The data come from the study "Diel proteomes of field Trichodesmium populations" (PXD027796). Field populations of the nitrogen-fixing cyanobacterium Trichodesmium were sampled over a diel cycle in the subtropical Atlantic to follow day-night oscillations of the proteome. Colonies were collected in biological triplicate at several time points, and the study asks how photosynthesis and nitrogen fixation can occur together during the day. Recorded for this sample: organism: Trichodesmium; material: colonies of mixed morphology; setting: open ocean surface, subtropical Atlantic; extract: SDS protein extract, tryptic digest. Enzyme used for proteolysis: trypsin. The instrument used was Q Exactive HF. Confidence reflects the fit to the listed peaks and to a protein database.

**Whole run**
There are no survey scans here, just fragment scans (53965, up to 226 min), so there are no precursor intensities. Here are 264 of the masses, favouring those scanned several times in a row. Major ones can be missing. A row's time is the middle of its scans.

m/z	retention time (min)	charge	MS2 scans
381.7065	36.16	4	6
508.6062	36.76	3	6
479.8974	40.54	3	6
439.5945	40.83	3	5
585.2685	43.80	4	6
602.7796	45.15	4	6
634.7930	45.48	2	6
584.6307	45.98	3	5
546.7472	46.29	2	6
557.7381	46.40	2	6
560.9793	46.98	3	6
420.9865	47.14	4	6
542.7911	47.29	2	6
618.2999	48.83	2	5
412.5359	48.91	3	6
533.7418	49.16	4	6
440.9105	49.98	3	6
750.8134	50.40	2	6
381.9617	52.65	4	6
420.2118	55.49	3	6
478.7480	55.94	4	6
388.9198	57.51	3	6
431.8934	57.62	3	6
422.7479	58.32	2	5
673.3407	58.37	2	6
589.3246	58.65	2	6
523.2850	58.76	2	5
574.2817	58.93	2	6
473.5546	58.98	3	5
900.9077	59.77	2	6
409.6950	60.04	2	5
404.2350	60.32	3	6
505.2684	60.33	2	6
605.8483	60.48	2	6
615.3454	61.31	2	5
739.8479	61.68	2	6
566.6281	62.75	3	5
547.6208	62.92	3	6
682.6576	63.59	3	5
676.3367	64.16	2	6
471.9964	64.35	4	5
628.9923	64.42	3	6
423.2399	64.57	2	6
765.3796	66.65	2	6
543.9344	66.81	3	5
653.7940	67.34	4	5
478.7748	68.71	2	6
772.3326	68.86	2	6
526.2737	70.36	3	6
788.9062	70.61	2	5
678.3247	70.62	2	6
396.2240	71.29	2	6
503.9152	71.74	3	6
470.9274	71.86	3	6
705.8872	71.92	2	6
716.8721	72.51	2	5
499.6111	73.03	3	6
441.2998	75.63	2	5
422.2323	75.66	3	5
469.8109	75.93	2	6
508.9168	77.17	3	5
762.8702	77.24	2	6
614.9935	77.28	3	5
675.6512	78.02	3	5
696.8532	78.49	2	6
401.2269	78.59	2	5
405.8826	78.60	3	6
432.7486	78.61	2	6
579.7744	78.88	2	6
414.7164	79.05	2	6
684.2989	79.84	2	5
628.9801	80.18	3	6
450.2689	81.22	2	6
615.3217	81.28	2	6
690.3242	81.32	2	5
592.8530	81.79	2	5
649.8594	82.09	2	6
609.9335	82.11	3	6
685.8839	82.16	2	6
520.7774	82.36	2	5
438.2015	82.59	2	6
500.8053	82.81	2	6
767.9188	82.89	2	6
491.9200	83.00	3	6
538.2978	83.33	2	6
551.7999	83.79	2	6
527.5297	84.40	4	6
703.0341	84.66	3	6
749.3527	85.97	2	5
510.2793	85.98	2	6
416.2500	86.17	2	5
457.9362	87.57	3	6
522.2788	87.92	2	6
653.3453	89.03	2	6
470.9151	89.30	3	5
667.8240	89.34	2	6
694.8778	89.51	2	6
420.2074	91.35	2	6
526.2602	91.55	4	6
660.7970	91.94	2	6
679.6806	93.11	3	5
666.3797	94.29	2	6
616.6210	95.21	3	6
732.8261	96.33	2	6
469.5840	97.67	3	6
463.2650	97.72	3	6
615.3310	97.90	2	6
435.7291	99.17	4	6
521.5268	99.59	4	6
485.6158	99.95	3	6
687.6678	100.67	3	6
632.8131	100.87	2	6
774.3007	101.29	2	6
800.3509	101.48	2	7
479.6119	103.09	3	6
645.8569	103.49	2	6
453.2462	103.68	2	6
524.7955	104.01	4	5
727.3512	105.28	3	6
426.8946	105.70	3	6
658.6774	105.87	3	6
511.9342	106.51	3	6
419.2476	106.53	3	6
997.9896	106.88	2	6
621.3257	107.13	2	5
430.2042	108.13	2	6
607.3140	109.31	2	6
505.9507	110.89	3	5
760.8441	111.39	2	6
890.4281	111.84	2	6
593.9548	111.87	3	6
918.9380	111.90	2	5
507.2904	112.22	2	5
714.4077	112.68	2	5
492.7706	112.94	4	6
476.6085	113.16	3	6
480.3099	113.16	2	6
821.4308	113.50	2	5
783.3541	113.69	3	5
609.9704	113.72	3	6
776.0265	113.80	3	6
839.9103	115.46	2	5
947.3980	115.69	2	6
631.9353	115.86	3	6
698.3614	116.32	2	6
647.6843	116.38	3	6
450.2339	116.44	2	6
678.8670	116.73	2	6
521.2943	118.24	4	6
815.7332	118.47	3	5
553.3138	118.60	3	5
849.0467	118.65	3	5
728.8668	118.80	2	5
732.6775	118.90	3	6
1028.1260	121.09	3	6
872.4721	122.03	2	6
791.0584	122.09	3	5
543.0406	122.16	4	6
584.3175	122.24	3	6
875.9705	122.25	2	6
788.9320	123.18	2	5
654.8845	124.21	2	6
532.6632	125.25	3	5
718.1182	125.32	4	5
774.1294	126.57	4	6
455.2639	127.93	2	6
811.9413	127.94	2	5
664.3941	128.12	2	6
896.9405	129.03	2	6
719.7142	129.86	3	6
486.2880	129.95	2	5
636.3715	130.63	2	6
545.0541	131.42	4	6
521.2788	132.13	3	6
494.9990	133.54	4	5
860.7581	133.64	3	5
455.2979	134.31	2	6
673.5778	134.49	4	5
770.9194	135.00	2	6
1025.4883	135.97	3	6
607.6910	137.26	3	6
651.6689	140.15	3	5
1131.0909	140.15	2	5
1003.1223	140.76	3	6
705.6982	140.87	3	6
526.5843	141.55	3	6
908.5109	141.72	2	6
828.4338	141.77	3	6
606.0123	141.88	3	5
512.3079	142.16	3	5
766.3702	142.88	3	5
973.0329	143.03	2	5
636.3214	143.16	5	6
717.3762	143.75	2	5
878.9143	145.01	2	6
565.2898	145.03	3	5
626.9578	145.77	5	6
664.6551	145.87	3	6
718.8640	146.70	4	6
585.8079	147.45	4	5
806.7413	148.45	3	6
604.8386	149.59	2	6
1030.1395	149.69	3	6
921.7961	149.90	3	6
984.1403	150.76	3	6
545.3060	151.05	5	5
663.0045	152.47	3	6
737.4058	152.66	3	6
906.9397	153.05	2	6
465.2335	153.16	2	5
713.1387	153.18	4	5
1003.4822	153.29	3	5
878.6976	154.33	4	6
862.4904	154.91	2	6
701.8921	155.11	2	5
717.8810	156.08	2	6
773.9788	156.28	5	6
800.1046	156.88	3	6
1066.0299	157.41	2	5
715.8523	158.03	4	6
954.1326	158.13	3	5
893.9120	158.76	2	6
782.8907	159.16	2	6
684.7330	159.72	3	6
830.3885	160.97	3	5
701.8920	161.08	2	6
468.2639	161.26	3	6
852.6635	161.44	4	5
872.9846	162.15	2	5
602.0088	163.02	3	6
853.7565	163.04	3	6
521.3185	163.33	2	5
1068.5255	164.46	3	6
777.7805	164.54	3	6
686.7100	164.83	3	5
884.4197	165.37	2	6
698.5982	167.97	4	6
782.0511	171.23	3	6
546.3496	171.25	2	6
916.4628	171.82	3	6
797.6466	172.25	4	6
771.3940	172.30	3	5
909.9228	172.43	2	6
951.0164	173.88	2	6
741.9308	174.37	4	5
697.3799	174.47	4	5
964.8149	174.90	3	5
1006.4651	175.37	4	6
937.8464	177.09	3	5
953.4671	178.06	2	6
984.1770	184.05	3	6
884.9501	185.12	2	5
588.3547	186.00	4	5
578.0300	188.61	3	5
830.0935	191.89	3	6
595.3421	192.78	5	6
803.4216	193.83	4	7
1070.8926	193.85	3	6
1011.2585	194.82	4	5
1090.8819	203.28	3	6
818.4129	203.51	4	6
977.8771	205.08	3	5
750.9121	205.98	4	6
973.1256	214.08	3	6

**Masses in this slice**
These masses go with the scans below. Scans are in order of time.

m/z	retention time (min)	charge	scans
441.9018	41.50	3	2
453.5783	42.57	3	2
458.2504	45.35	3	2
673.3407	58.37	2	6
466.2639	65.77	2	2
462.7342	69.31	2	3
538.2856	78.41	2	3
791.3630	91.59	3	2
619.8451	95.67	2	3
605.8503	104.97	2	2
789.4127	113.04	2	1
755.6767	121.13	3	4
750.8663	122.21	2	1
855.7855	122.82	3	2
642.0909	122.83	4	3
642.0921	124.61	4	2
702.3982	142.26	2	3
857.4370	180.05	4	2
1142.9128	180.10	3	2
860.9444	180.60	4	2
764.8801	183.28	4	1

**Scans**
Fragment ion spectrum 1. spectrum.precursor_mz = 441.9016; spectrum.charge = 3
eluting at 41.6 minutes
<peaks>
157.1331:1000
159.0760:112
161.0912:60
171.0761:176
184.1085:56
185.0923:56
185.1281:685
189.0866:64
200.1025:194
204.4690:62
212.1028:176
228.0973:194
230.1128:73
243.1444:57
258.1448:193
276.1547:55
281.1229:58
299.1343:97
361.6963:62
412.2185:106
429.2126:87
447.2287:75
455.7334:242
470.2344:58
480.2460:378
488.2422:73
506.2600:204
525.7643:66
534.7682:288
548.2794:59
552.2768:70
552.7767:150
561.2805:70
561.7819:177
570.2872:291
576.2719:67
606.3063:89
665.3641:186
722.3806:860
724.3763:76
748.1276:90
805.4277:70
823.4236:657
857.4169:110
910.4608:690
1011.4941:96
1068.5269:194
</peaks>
Potential peptides:
  LAAGTSTGGKGFEK 0.99
Fragment matches: a2 (157.1331) | GT internal (159.0760) | TS-CO internal (161.0912) | TS-H2O internal (171.0761) | b2 (185.1281) | TS internal (189.0866) | AAG internal (200.1025) | AGT-H2O internal (212.1028) | AGT internal (230.1128) | GGK internal (243.1444) | y2-H2O (258.1448) | y2 (276.1547) | y7^2 (361.6963) | y8^2 (412.2185) | y9^2 (455.7334) | y4 (480.2460) | y10^2 (506.2600) | y11-H2O^2 (525.7643) | y11^2 (534.7682) | y12-H2O^2 (561.2805) | y12^2 (570.2872) | y6 (665.3641) | y7 (722.3806) | y8 (823.4236) | y9 (910.4608) | y11 (1068.5269)

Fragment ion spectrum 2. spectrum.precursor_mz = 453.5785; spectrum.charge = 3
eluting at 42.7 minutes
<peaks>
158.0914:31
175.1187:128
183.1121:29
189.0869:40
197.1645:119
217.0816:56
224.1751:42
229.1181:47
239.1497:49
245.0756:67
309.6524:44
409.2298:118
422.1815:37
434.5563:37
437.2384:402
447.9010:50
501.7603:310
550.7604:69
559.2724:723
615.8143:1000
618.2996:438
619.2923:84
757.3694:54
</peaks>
Potential peptides:
  KLDEVRPVSC[Carbamidomethyl]R 0.99
Fragment matches: y1-NH3 (158.0914) | y1 (175.1187) | DE-CO internal (217.0816) | b2-H2O (224.1751) | LD internal (229.1181) | DE internal (245.0756) | y5^2 (309.6524) | y3 (422.1815) | y7^2 (437.2384) | precursor-NH3^3 (447.9010) | y8^2 (501.7603) | y9-NH3^2 (550.7604) | y9^2 (559.2724) | y10^2 (615.8143) | y5 (618.2996) | y6-NH3 (757.3694)

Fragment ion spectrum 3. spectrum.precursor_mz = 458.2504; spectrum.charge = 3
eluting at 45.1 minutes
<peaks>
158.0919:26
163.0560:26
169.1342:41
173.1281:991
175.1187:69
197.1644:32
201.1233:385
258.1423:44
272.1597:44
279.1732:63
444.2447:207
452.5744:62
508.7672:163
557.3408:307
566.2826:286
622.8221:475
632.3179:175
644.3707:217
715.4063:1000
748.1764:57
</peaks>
Relative to scan 2, the neutral mass is about 14.02 Da heavier. The peaks in common include scan 2's y1. Shifted by that mass, divided by the ion's charge: that scan's y5 to 632.3179, y7^2 to 444.2447, y8^2 to 508.7672, y9^2 to 566.2826, y10^2 to 622.8221.
Potential peptides:
  KLDEVRPVSC[Propionamide]R 0.70
Fragment matches: y1-NH3 (158.0919) | y1 (175.1187) | y7^2 (444.2447) | precursor-NH3^3 (452.5744) | y8^2 (508.7672) | y9^2 (566.2826) | y10^2 (622.8221) | y5 (632.3179)

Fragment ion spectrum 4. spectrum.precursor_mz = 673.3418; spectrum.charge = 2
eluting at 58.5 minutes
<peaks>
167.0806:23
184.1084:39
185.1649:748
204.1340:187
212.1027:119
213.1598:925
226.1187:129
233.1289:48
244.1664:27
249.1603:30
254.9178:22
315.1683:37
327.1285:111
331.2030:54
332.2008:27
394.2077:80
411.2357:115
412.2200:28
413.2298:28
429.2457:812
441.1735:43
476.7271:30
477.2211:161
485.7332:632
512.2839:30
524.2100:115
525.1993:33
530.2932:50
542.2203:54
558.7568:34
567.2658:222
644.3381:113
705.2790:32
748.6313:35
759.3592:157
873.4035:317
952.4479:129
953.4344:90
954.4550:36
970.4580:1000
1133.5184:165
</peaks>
Potential peptides:
  VLYPNDNTPQGK 0.99
Fragment matches: PN-CO internal (184.1084) | a2 (185.1649) | y2 (204.1340) | PN internal (212.1027) | b2 (213.1598) | PQ internal (226.1187) | y3-NH3 (315.1683) | PND internal (327.1285) | y4-H2O (411.2357) | y4-NH3 (412.2200) | y4 (429.2457) | PNDN internal (441.1735) | y9-H2O^2 (476.7271) | y9-NH3^2 (477.2211) | y9^2 (485.7332) | y5-H2O (512.2839) | y5 (530.2932) | PNDNT internal (542.2203) | y10-NH3^2 (558.7568) | y10^2 (567.2658) | y6 (644.3381) | y7 (759.3592) | y8 (873.4035) | y9-H2O (952.4479) | y9-NH3 (953.4344) | y9 (970.4580) | y10 (1133.5184)

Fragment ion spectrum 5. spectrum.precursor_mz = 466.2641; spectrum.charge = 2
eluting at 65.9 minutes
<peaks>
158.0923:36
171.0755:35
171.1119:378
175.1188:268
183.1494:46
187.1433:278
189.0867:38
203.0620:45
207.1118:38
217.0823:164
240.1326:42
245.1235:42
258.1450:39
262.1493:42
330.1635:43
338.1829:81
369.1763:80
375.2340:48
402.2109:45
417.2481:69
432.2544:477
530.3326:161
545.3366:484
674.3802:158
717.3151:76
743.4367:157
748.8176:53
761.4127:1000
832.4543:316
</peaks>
Potential peptides:
  VASELGISR 0.99
Fragment matches: y1-NH3 (158.0923) | b2 (171.1119) | y1 (175.1188) | SE-CO internal (189.0867) | SE internal (217.0823) | b3-H2O (240.1326) | y2-NH3 (245.1235) | b3 (258.1450) | y2 (262.1493) | SEL internal (330.1635) | b4-H2O (369.1763) | y3 (375.2340) | y4 (432.2544) | y5 (545.3366) | y6 (674.3802) | y7 (761.4127) | y8 (832.4543)

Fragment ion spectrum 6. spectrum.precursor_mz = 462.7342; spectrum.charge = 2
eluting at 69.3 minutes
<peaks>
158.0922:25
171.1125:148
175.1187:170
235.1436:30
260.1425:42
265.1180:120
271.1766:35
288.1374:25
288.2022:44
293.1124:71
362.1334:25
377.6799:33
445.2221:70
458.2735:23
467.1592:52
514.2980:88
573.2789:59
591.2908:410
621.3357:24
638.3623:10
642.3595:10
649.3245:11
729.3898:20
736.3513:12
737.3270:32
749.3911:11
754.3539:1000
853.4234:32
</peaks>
Potential peptides:
  AVYE[Methyl]C[Carbamidomethyl]LR 0.90
Fragment matches: y1-NH3 (158.0922) | b2 (171.1125) | y1 (175.1187) | y2-NH3 (271.1766) | y2 (288.2022) | y5^2 (377.6799) | YE[Methyl]C[Carbamidomethyl] internal (467.1592) | y4-H2O (573.2789) | y4 (591.2908) | y5-NH3 (737.3270) | y5 (754.3539) | y6 (853.4234)

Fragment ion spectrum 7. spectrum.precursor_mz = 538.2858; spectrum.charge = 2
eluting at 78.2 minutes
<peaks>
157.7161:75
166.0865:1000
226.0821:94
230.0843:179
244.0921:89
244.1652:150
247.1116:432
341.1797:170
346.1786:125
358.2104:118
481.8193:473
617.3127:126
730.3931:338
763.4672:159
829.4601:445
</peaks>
Potential peptides:
  VM[Oxidation]VIC[Carbamidomethyl]VNPK 0.99
Fragment matches: y2 (244.1652) | b2 (247.1116) | y3-NH3 (341.1797) | b3 (346.1786) | y3 (358.2104) | y5 (617.3127) | y6 (730.3931) | y7 (829.4601)

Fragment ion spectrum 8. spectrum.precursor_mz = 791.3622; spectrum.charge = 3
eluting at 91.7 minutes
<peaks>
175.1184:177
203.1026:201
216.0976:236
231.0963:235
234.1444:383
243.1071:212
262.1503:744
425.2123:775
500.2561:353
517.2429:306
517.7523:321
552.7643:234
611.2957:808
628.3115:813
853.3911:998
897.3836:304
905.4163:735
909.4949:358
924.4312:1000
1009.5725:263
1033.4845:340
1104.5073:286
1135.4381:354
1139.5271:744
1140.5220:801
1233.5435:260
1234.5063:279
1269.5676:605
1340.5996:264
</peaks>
Potential peptides:
  RSQQQYNQAQ[Deamidated]SQANQWYSR 0.75
  RSQQQYNQAQSQ[Deamidated]ANQWYSR 0.10
Fragment matches (best match): y1 (175.1184) | SQ internal (216.0976) | NQ internal (243.1071) | y2 (262.1503) | y3 (425.2123) | b4 (500.2561) | b8^2 (517.2429) | y8-H2O^2 (517.7523) | b9^2 (552.7643) | y4 (611.2957) | b5 (628.3115) | y6 (853.3911) | b7 (905.4163) | y7 (924.4312) | b8 (1033.4845) | b9 (1104.5073) | y9 (1139.5271) | y9+i (1140.5220) | b10 (1233.5435)

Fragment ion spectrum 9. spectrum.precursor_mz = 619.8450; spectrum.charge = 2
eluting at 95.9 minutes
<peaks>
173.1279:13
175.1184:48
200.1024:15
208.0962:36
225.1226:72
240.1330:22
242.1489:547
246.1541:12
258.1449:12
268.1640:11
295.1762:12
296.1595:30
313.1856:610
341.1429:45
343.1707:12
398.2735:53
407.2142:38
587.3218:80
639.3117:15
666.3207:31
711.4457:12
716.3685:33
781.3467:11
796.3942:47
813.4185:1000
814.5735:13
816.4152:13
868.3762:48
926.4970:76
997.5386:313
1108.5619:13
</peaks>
Potential peptides:
  VAAALENPNLAR 0.90
Fragment matches: y1 (175.1184) | b3 (242.1489) | y2 (246.1541) | b4-H2O (295.1762) | b4 (313.1856) | ENP internal (341.1429) | y7^2 (407.2142) | y7-NH3 (796.3942) | y7 (813.4185) | y8 (926.4970) | y9 (997.5386)

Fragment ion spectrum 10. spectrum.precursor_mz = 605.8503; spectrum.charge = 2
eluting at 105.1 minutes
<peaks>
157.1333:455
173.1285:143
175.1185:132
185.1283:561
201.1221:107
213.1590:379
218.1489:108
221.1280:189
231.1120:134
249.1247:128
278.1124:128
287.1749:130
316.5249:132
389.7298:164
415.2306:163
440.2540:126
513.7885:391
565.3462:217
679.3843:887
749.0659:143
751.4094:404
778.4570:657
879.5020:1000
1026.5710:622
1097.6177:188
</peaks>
Potential peptides:
  LAFTVNYVRK 0.99
Fragment matches: a2 (157.1333) | TV-CO internal (173.1285) | b2 (185.1283) | TV internal (201.1221) | FT-CO internal (221.1280) | FT-H2O internal (231.1120) | FT internal (249.1247) | NY internal (278.1124) | y6^2 (389.7298) | b4-H2O (415.2306) | y7^2 (440.2540) | y8^2 (513.7885) | y4 (565.3462) | y5 (679.3843) | y6 (778.4570) | y7 (879.5020) | y8 (1026.5710) | y9 (1097.6177)

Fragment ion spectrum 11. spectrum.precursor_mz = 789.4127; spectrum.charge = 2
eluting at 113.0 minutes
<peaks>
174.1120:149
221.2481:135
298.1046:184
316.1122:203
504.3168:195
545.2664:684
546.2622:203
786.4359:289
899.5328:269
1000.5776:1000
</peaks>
Potential peptides:
  EGEYVTIKLPSGER 0.90
Fragment matches: b3-H2O (298.1046) | b3 (316.1122) | y5 (545.2664) | y7 (786.4359) | y8 (899.5328) | y9 (1000.5776)

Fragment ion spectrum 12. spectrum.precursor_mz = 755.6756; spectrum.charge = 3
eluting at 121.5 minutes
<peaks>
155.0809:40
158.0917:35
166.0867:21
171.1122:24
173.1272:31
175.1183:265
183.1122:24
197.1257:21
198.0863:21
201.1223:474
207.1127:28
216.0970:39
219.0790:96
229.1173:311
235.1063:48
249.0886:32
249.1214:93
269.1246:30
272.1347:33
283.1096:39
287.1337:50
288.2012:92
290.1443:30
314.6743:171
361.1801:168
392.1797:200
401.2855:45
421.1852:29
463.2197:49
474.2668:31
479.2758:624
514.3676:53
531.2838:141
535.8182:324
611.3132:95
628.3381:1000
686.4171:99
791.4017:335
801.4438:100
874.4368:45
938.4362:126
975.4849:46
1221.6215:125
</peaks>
Potential peptides:
  DLYANTVM[Oxidation]SGGTTM[Oxidation]YPGIADR 0.99
Fragment matches: PG internal (155.0809) | y1-NH3 (158.0917) | GI internal (171.1122) | y1 (175.1183) | NT-H2O internal (198.0863) | a2 (201.1223) | YA-CO internal (207.1127) | NT internal (216.0970) | b2 (229.1173) | YA internal (235.1063) | TM[Oxidation] internal (249.0886) | ANT-H2O internal (269.1246) | y2-H2O (272.1347) | ANT internal (287.1337) | y2 (290.1443) | y6^2 (314.6743) | y3 (361.1801) | b3 (392.1797) | b4 (463.2197) | y4 (474.2668) | y5 (531.2838) | y6-NH3 (611.3132) | y6 (628.3381) | y7 (791.4017) | y8-CH4SO (874.4368) | y8 (938.4362) | y9-CH4SO (975.4849)

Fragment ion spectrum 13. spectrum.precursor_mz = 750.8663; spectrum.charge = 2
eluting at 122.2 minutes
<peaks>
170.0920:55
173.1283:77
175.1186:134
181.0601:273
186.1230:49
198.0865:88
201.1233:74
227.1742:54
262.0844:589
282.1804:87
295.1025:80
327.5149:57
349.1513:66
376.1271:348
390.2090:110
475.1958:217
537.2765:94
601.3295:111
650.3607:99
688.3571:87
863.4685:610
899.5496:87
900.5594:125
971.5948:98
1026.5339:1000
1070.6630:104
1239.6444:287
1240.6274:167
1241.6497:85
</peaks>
Potential peptides:
  NM[Oxidation]NVYGGVIFSQR 0.99
Fragment matches: y1 (175.1186) | b2-CH4SO (198.0865) | b2 (262.0844) | b3 (376.1271) | y3 (390.2090) | b4 (475.1958) | y4 (537.2765) | y5 (650.3607) | y8 (863.4685) | y9 (1026.5339) | y11 (1239.6444)

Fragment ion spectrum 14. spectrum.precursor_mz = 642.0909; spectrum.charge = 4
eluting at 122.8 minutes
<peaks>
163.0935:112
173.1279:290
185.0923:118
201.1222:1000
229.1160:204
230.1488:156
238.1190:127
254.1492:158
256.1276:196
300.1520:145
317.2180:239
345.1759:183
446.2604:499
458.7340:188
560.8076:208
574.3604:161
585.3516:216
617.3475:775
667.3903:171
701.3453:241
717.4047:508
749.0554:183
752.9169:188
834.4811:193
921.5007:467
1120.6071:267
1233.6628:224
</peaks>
Potential peptides:
  TKDIAGDGTTTATVLAQSM[Oxidation]IKEGLK 0.99
Fragment matches: TV-CO internal (173.1279) | TV internal (201.1222) | DI internal (229.1160) | b2 (230.1488) | y3 (317.2180) | b3 (345.1759) | y4 (446.2604) | y10^2 (560.8076) | y5 (574.3604) | y11-CH4SO^2 (585.3516) | y11^2 (617.3475) | b7 (701.3453) | y13^2 (717.4047) | y14^2 (752.9169) | y7 (834.4811) | y8 (921.5007) | y10 (1120.6071) | y11 (1233.6628)

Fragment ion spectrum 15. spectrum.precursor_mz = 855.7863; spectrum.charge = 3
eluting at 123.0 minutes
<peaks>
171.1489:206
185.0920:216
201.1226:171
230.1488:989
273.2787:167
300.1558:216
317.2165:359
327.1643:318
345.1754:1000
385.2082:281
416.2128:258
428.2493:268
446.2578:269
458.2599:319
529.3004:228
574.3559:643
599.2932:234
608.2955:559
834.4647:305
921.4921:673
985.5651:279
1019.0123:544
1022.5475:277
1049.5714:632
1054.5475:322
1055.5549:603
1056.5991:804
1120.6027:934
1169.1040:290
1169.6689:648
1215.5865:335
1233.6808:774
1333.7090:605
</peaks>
Same neutral mass as scan 14, in a different charge state and at about the same time. The peaks in common include that scan's b3, y3, y4, y5, y7, y8, y10 and y11.
Potential peptides:
  TKDIAGDGTTTATVLAQSM[Oxidation]IKEGLK 0.99
Fragment matches: TV internal (201.1226) | b2 (230.1488) | DIA internal (300.1558) | y3 (317.2165) | b3-H2O (327.1643) | b3 (345.1754) | y4-H2O (428.2493) | y4 (446.2578) | b4 (458.2599) | b5 (529.3004) | y5 (574.3559) | b13-H2O^2 (608.2955) | y7 (834.4647) | y8 (921.4921) | y9-CH4SO (985.5651) | y20^2 (1019.0123) | y21-CH4SO^2 (1022.5475) | y9 (1049.5714) | y21^2 (1054.5475) | y10-CH4SO (1056.5991) | y10 (1120.6027) | b13-H2O (1215.5865) | y11 (1233.6808)

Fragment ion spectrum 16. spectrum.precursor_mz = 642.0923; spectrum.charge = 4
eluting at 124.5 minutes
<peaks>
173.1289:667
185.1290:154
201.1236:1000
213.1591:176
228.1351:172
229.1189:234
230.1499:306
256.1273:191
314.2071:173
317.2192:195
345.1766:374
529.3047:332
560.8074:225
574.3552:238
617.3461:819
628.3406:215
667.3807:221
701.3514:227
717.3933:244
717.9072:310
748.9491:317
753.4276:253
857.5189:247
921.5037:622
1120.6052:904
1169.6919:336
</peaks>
The same neutral mass as scan 15, in a different charge state, but 2 min later. Recurring here: that scan's b2, b3, b5, y3, y5, y8 and y10.
Potential peptides:
  TKDIAGDGTTTATVLAQSM[Oxidation]IKEGLK 0.90
Fragment matches: TV-CO internal (173.1289) | IA internal (185.1290) | TV internal (201.1236) | VL internal (213.1591) | DI internal (229.1189) | b2 (230.1499) | TVL internal (314.2071) | y3 (317.2192) | b3 (345.1766) | b5 (529.3047) | y10^2 (560.8074) | y5 (574.3552) | y11^2 (617.3461) | b7 (701.3514) | y13^2 (717.3933) | y8 (921.5037) | y10 (1120.6052) | y11-CH4SO (1169.6919)

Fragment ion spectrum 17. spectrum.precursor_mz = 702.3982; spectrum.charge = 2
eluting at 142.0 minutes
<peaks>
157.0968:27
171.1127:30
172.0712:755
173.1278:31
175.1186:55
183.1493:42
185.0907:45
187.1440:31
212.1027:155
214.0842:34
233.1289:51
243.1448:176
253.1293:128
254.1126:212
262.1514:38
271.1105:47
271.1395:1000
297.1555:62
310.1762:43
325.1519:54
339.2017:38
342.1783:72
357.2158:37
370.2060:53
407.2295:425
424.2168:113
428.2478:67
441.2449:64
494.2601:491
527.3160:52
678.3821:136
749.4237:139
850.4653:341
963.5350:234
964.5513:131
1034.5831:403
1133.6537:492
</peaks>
Potential peptides:
  NGVVAITAAISPYK 0.99
Fragment matches: GV internal (157.0968) | VA internal (171.1127) | b2 (172.0712) | SP internal (185.0907) | a3 (243.1448) | b3-H2O (253.1293) | b3-NH3 (254.1126) | b3 (271.1395) | y2 (310.1762) | b4 (370.2060) | y3 (407.2295) | b5-NH3 (424.2168) | b5 (441.2449) | y4 (494.2601) | y6 (678.3821) | y7 (749.4237) | y8 (850.4653) | y10 (1034.5831) | y11 (1133.6537)

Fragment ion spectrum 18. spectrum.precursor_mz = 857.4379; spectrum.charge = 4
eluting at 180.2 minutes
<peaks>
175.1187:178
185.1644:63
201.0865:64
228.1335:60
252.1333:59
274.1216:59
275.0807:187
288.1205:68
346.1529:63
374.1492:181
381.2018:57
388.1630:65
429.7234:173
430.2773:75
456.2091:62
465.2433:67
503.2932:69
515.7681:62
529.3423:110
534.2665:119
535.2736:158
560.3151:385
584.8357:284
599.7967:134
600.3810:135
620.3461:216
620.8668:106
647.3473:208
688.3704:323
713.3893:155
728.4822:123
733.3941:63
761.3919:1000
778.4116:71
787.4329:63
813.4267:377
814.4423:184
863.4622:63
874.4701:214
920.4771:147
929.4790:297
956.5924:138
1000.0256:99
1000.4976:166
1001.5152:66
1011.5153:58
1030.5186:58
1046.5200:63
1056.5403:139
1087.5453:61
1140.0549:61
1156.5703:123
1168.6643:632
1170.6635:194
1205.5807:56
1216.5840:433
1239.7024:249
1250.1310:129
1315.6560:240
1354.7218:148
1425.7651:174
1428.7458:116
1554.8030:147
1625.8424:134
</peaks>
Potential peptides: no peptide assigned

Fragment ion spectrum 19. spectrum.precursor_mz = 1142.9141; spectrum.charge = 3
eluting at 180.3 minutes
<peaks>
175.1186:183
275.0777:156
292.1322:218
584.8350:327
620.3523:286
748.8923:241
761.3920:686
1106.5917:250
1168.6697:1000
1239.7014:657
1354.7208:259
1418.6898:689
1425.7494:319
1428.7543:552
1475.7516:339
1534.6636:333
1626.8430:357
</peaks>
Potential peptides: unidentified

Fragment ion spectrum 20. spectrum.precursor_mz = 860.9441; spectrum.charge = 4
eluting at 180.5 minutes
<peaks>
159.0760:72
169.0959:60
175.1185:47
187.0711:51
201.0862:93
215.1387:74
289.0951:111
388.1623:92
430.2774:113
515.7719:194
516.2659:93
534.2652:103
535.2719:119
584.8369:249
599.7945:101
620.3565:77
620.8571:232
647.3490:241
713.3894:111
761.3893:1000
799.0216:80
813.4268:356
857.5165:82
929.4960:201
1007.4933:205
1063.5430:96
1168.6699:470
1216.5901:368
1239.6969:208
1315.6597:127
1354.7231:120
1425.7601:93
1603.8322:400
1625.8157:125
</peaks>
Potential peptides: none found

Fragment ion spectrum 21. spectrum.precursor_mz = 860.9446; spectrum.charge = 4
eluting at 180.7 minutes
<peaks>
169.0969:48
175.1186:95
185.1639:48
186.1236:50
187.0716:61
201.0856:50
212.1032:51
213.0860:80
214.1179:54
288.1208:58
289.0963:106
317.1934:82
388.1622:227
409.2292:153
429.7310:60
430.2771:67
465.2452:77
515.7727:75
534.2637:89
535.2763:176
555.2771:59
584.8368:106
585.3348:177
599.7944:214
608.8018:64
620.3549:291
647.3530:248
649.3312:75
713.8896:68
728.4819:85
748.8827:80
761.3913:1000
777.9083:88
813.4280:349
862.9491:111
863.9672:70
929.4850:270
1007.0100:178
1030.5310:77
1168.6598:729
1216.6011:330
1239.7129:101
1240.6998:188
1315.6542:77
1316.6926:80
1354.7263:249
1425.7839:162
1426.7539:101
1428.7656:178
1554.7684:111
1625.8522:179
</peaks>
Potential peptides: none found

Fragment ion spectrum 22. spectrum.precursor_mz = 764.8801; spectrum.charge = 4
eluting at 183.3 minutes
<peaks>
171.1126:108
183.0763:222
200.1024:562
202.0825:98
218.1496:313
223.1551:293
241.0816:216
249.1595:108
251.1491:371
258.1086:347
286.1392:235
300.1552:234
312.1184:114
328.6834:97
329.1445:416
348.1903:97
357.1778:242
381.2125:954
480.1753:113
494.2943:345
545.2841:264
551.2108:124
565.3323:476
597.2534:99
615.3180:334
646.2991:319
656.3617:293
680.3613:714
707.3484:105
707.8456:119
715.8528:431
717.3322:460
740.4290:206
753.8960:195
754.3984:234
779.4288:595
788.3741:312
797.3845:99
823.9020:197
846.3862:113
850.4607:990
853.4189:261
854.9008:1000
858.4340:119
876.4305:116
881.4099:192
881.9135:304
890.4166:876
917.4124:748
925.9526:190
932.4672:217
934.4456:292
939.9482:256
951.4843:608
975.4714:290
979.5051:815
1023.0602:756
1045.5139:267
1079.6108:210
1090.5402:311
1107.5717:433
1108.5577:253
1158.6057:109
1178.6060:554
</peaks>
Potential peptides:
  AAARM[Oxidation]EAAEKLASNYDAVAQEAVDAIYAK 0.99
Fragment matches: AV internal (171.1126) | AQ internal (200.1024) | SN internal (202.0825) | y2 (218.1496) | QE internal (258.1086) | DAV internal (286.1392) | EAV internal (300.1552) | AQE internal (329.1445) | AIY internal (348.1903) | DAVA internal (357.1778) | y3 (381.2125) | SNYD internal (480.1753) | y4 (494.2943) | y10-H2O^2 (545.2841) | y5 (565.3323) | b12^2 (615.3180) | b6 (646.2991) | y6 (680.3613) | b14-NH3^2 (707.3484) | b14-NH3^2+i (707.8456) | b14^2 (715.8528) | b7 (717.3322) | y7 (779.4288) | b8 (788.3741) | b15^2 (797.3845) | b16-NH3^2 (846.3862) | y8 (850.4607) | b9-CH4SO (853.4189) | b16^2 (854.9008) | b17-H2O^2 (881.4099) | b17-NH3^2 (881.9135) | b17^2 (890.4166) | b9 (917.4124) | b18^2 (939.9482) | b19^2 (975.4714) | y9 (979.5051) | b10 (1045.5139) | y10-NH3 (1090.5402) | y10 (1107.5717) | b11 (1158.6057) | y11 (1178.6060)

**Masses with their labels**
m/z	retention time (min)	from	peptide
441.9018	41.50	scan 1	LAAGTSTGGKGFEK
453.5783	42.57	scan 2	KLDEVRPVSC[Carbamidomethyl]R
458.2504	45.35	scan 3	KLDEVRPVSC[Propionamide]R (uncertain)
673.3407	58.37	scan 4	VLYPNDNTPQGK
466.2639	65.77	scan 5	VASELGISR
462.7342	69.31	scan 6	AVYE[Methyl]C[Carbamidomethyl]LR
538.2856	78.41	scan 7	VM[Oxidation]VIC[Carbamidomethyl]VNPK
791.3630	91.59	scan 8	RSQQQYNQAQ[Deamidated]SQANQWYSR (uncertain)
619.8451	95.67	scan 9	VAAALENPNLAR
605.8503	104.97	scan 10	LAFTVNYVRK
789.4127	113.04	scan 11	EGEYVTIKLPSGER
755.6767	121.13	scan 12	DLYANTVM[Oxidation]SGGTTM[Oxidation]YPGIADR
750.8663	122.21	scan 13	NM[Oxidation]NVYGGVIFSQR
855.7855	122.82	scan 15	TKDIAGDGTTTATVLAQSM[Oxidation]IKEGLK
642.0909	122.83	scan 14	TKDIAGDGTTTATVLAQSM[Oxidation]IKEGLK
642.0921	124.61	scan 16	TKDIAGDGTTTATVLAQSM[Oxidation]IKEGLK
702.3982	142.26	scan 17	NGVVAITAAISPYK
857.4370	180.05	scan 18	unassigned
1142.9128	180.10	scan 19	unassigned
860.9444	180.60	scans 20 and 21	unassigned
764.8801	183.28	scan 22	AAARM[Oxidation]EAAEKLASNYDAVAQEAVDAIYAK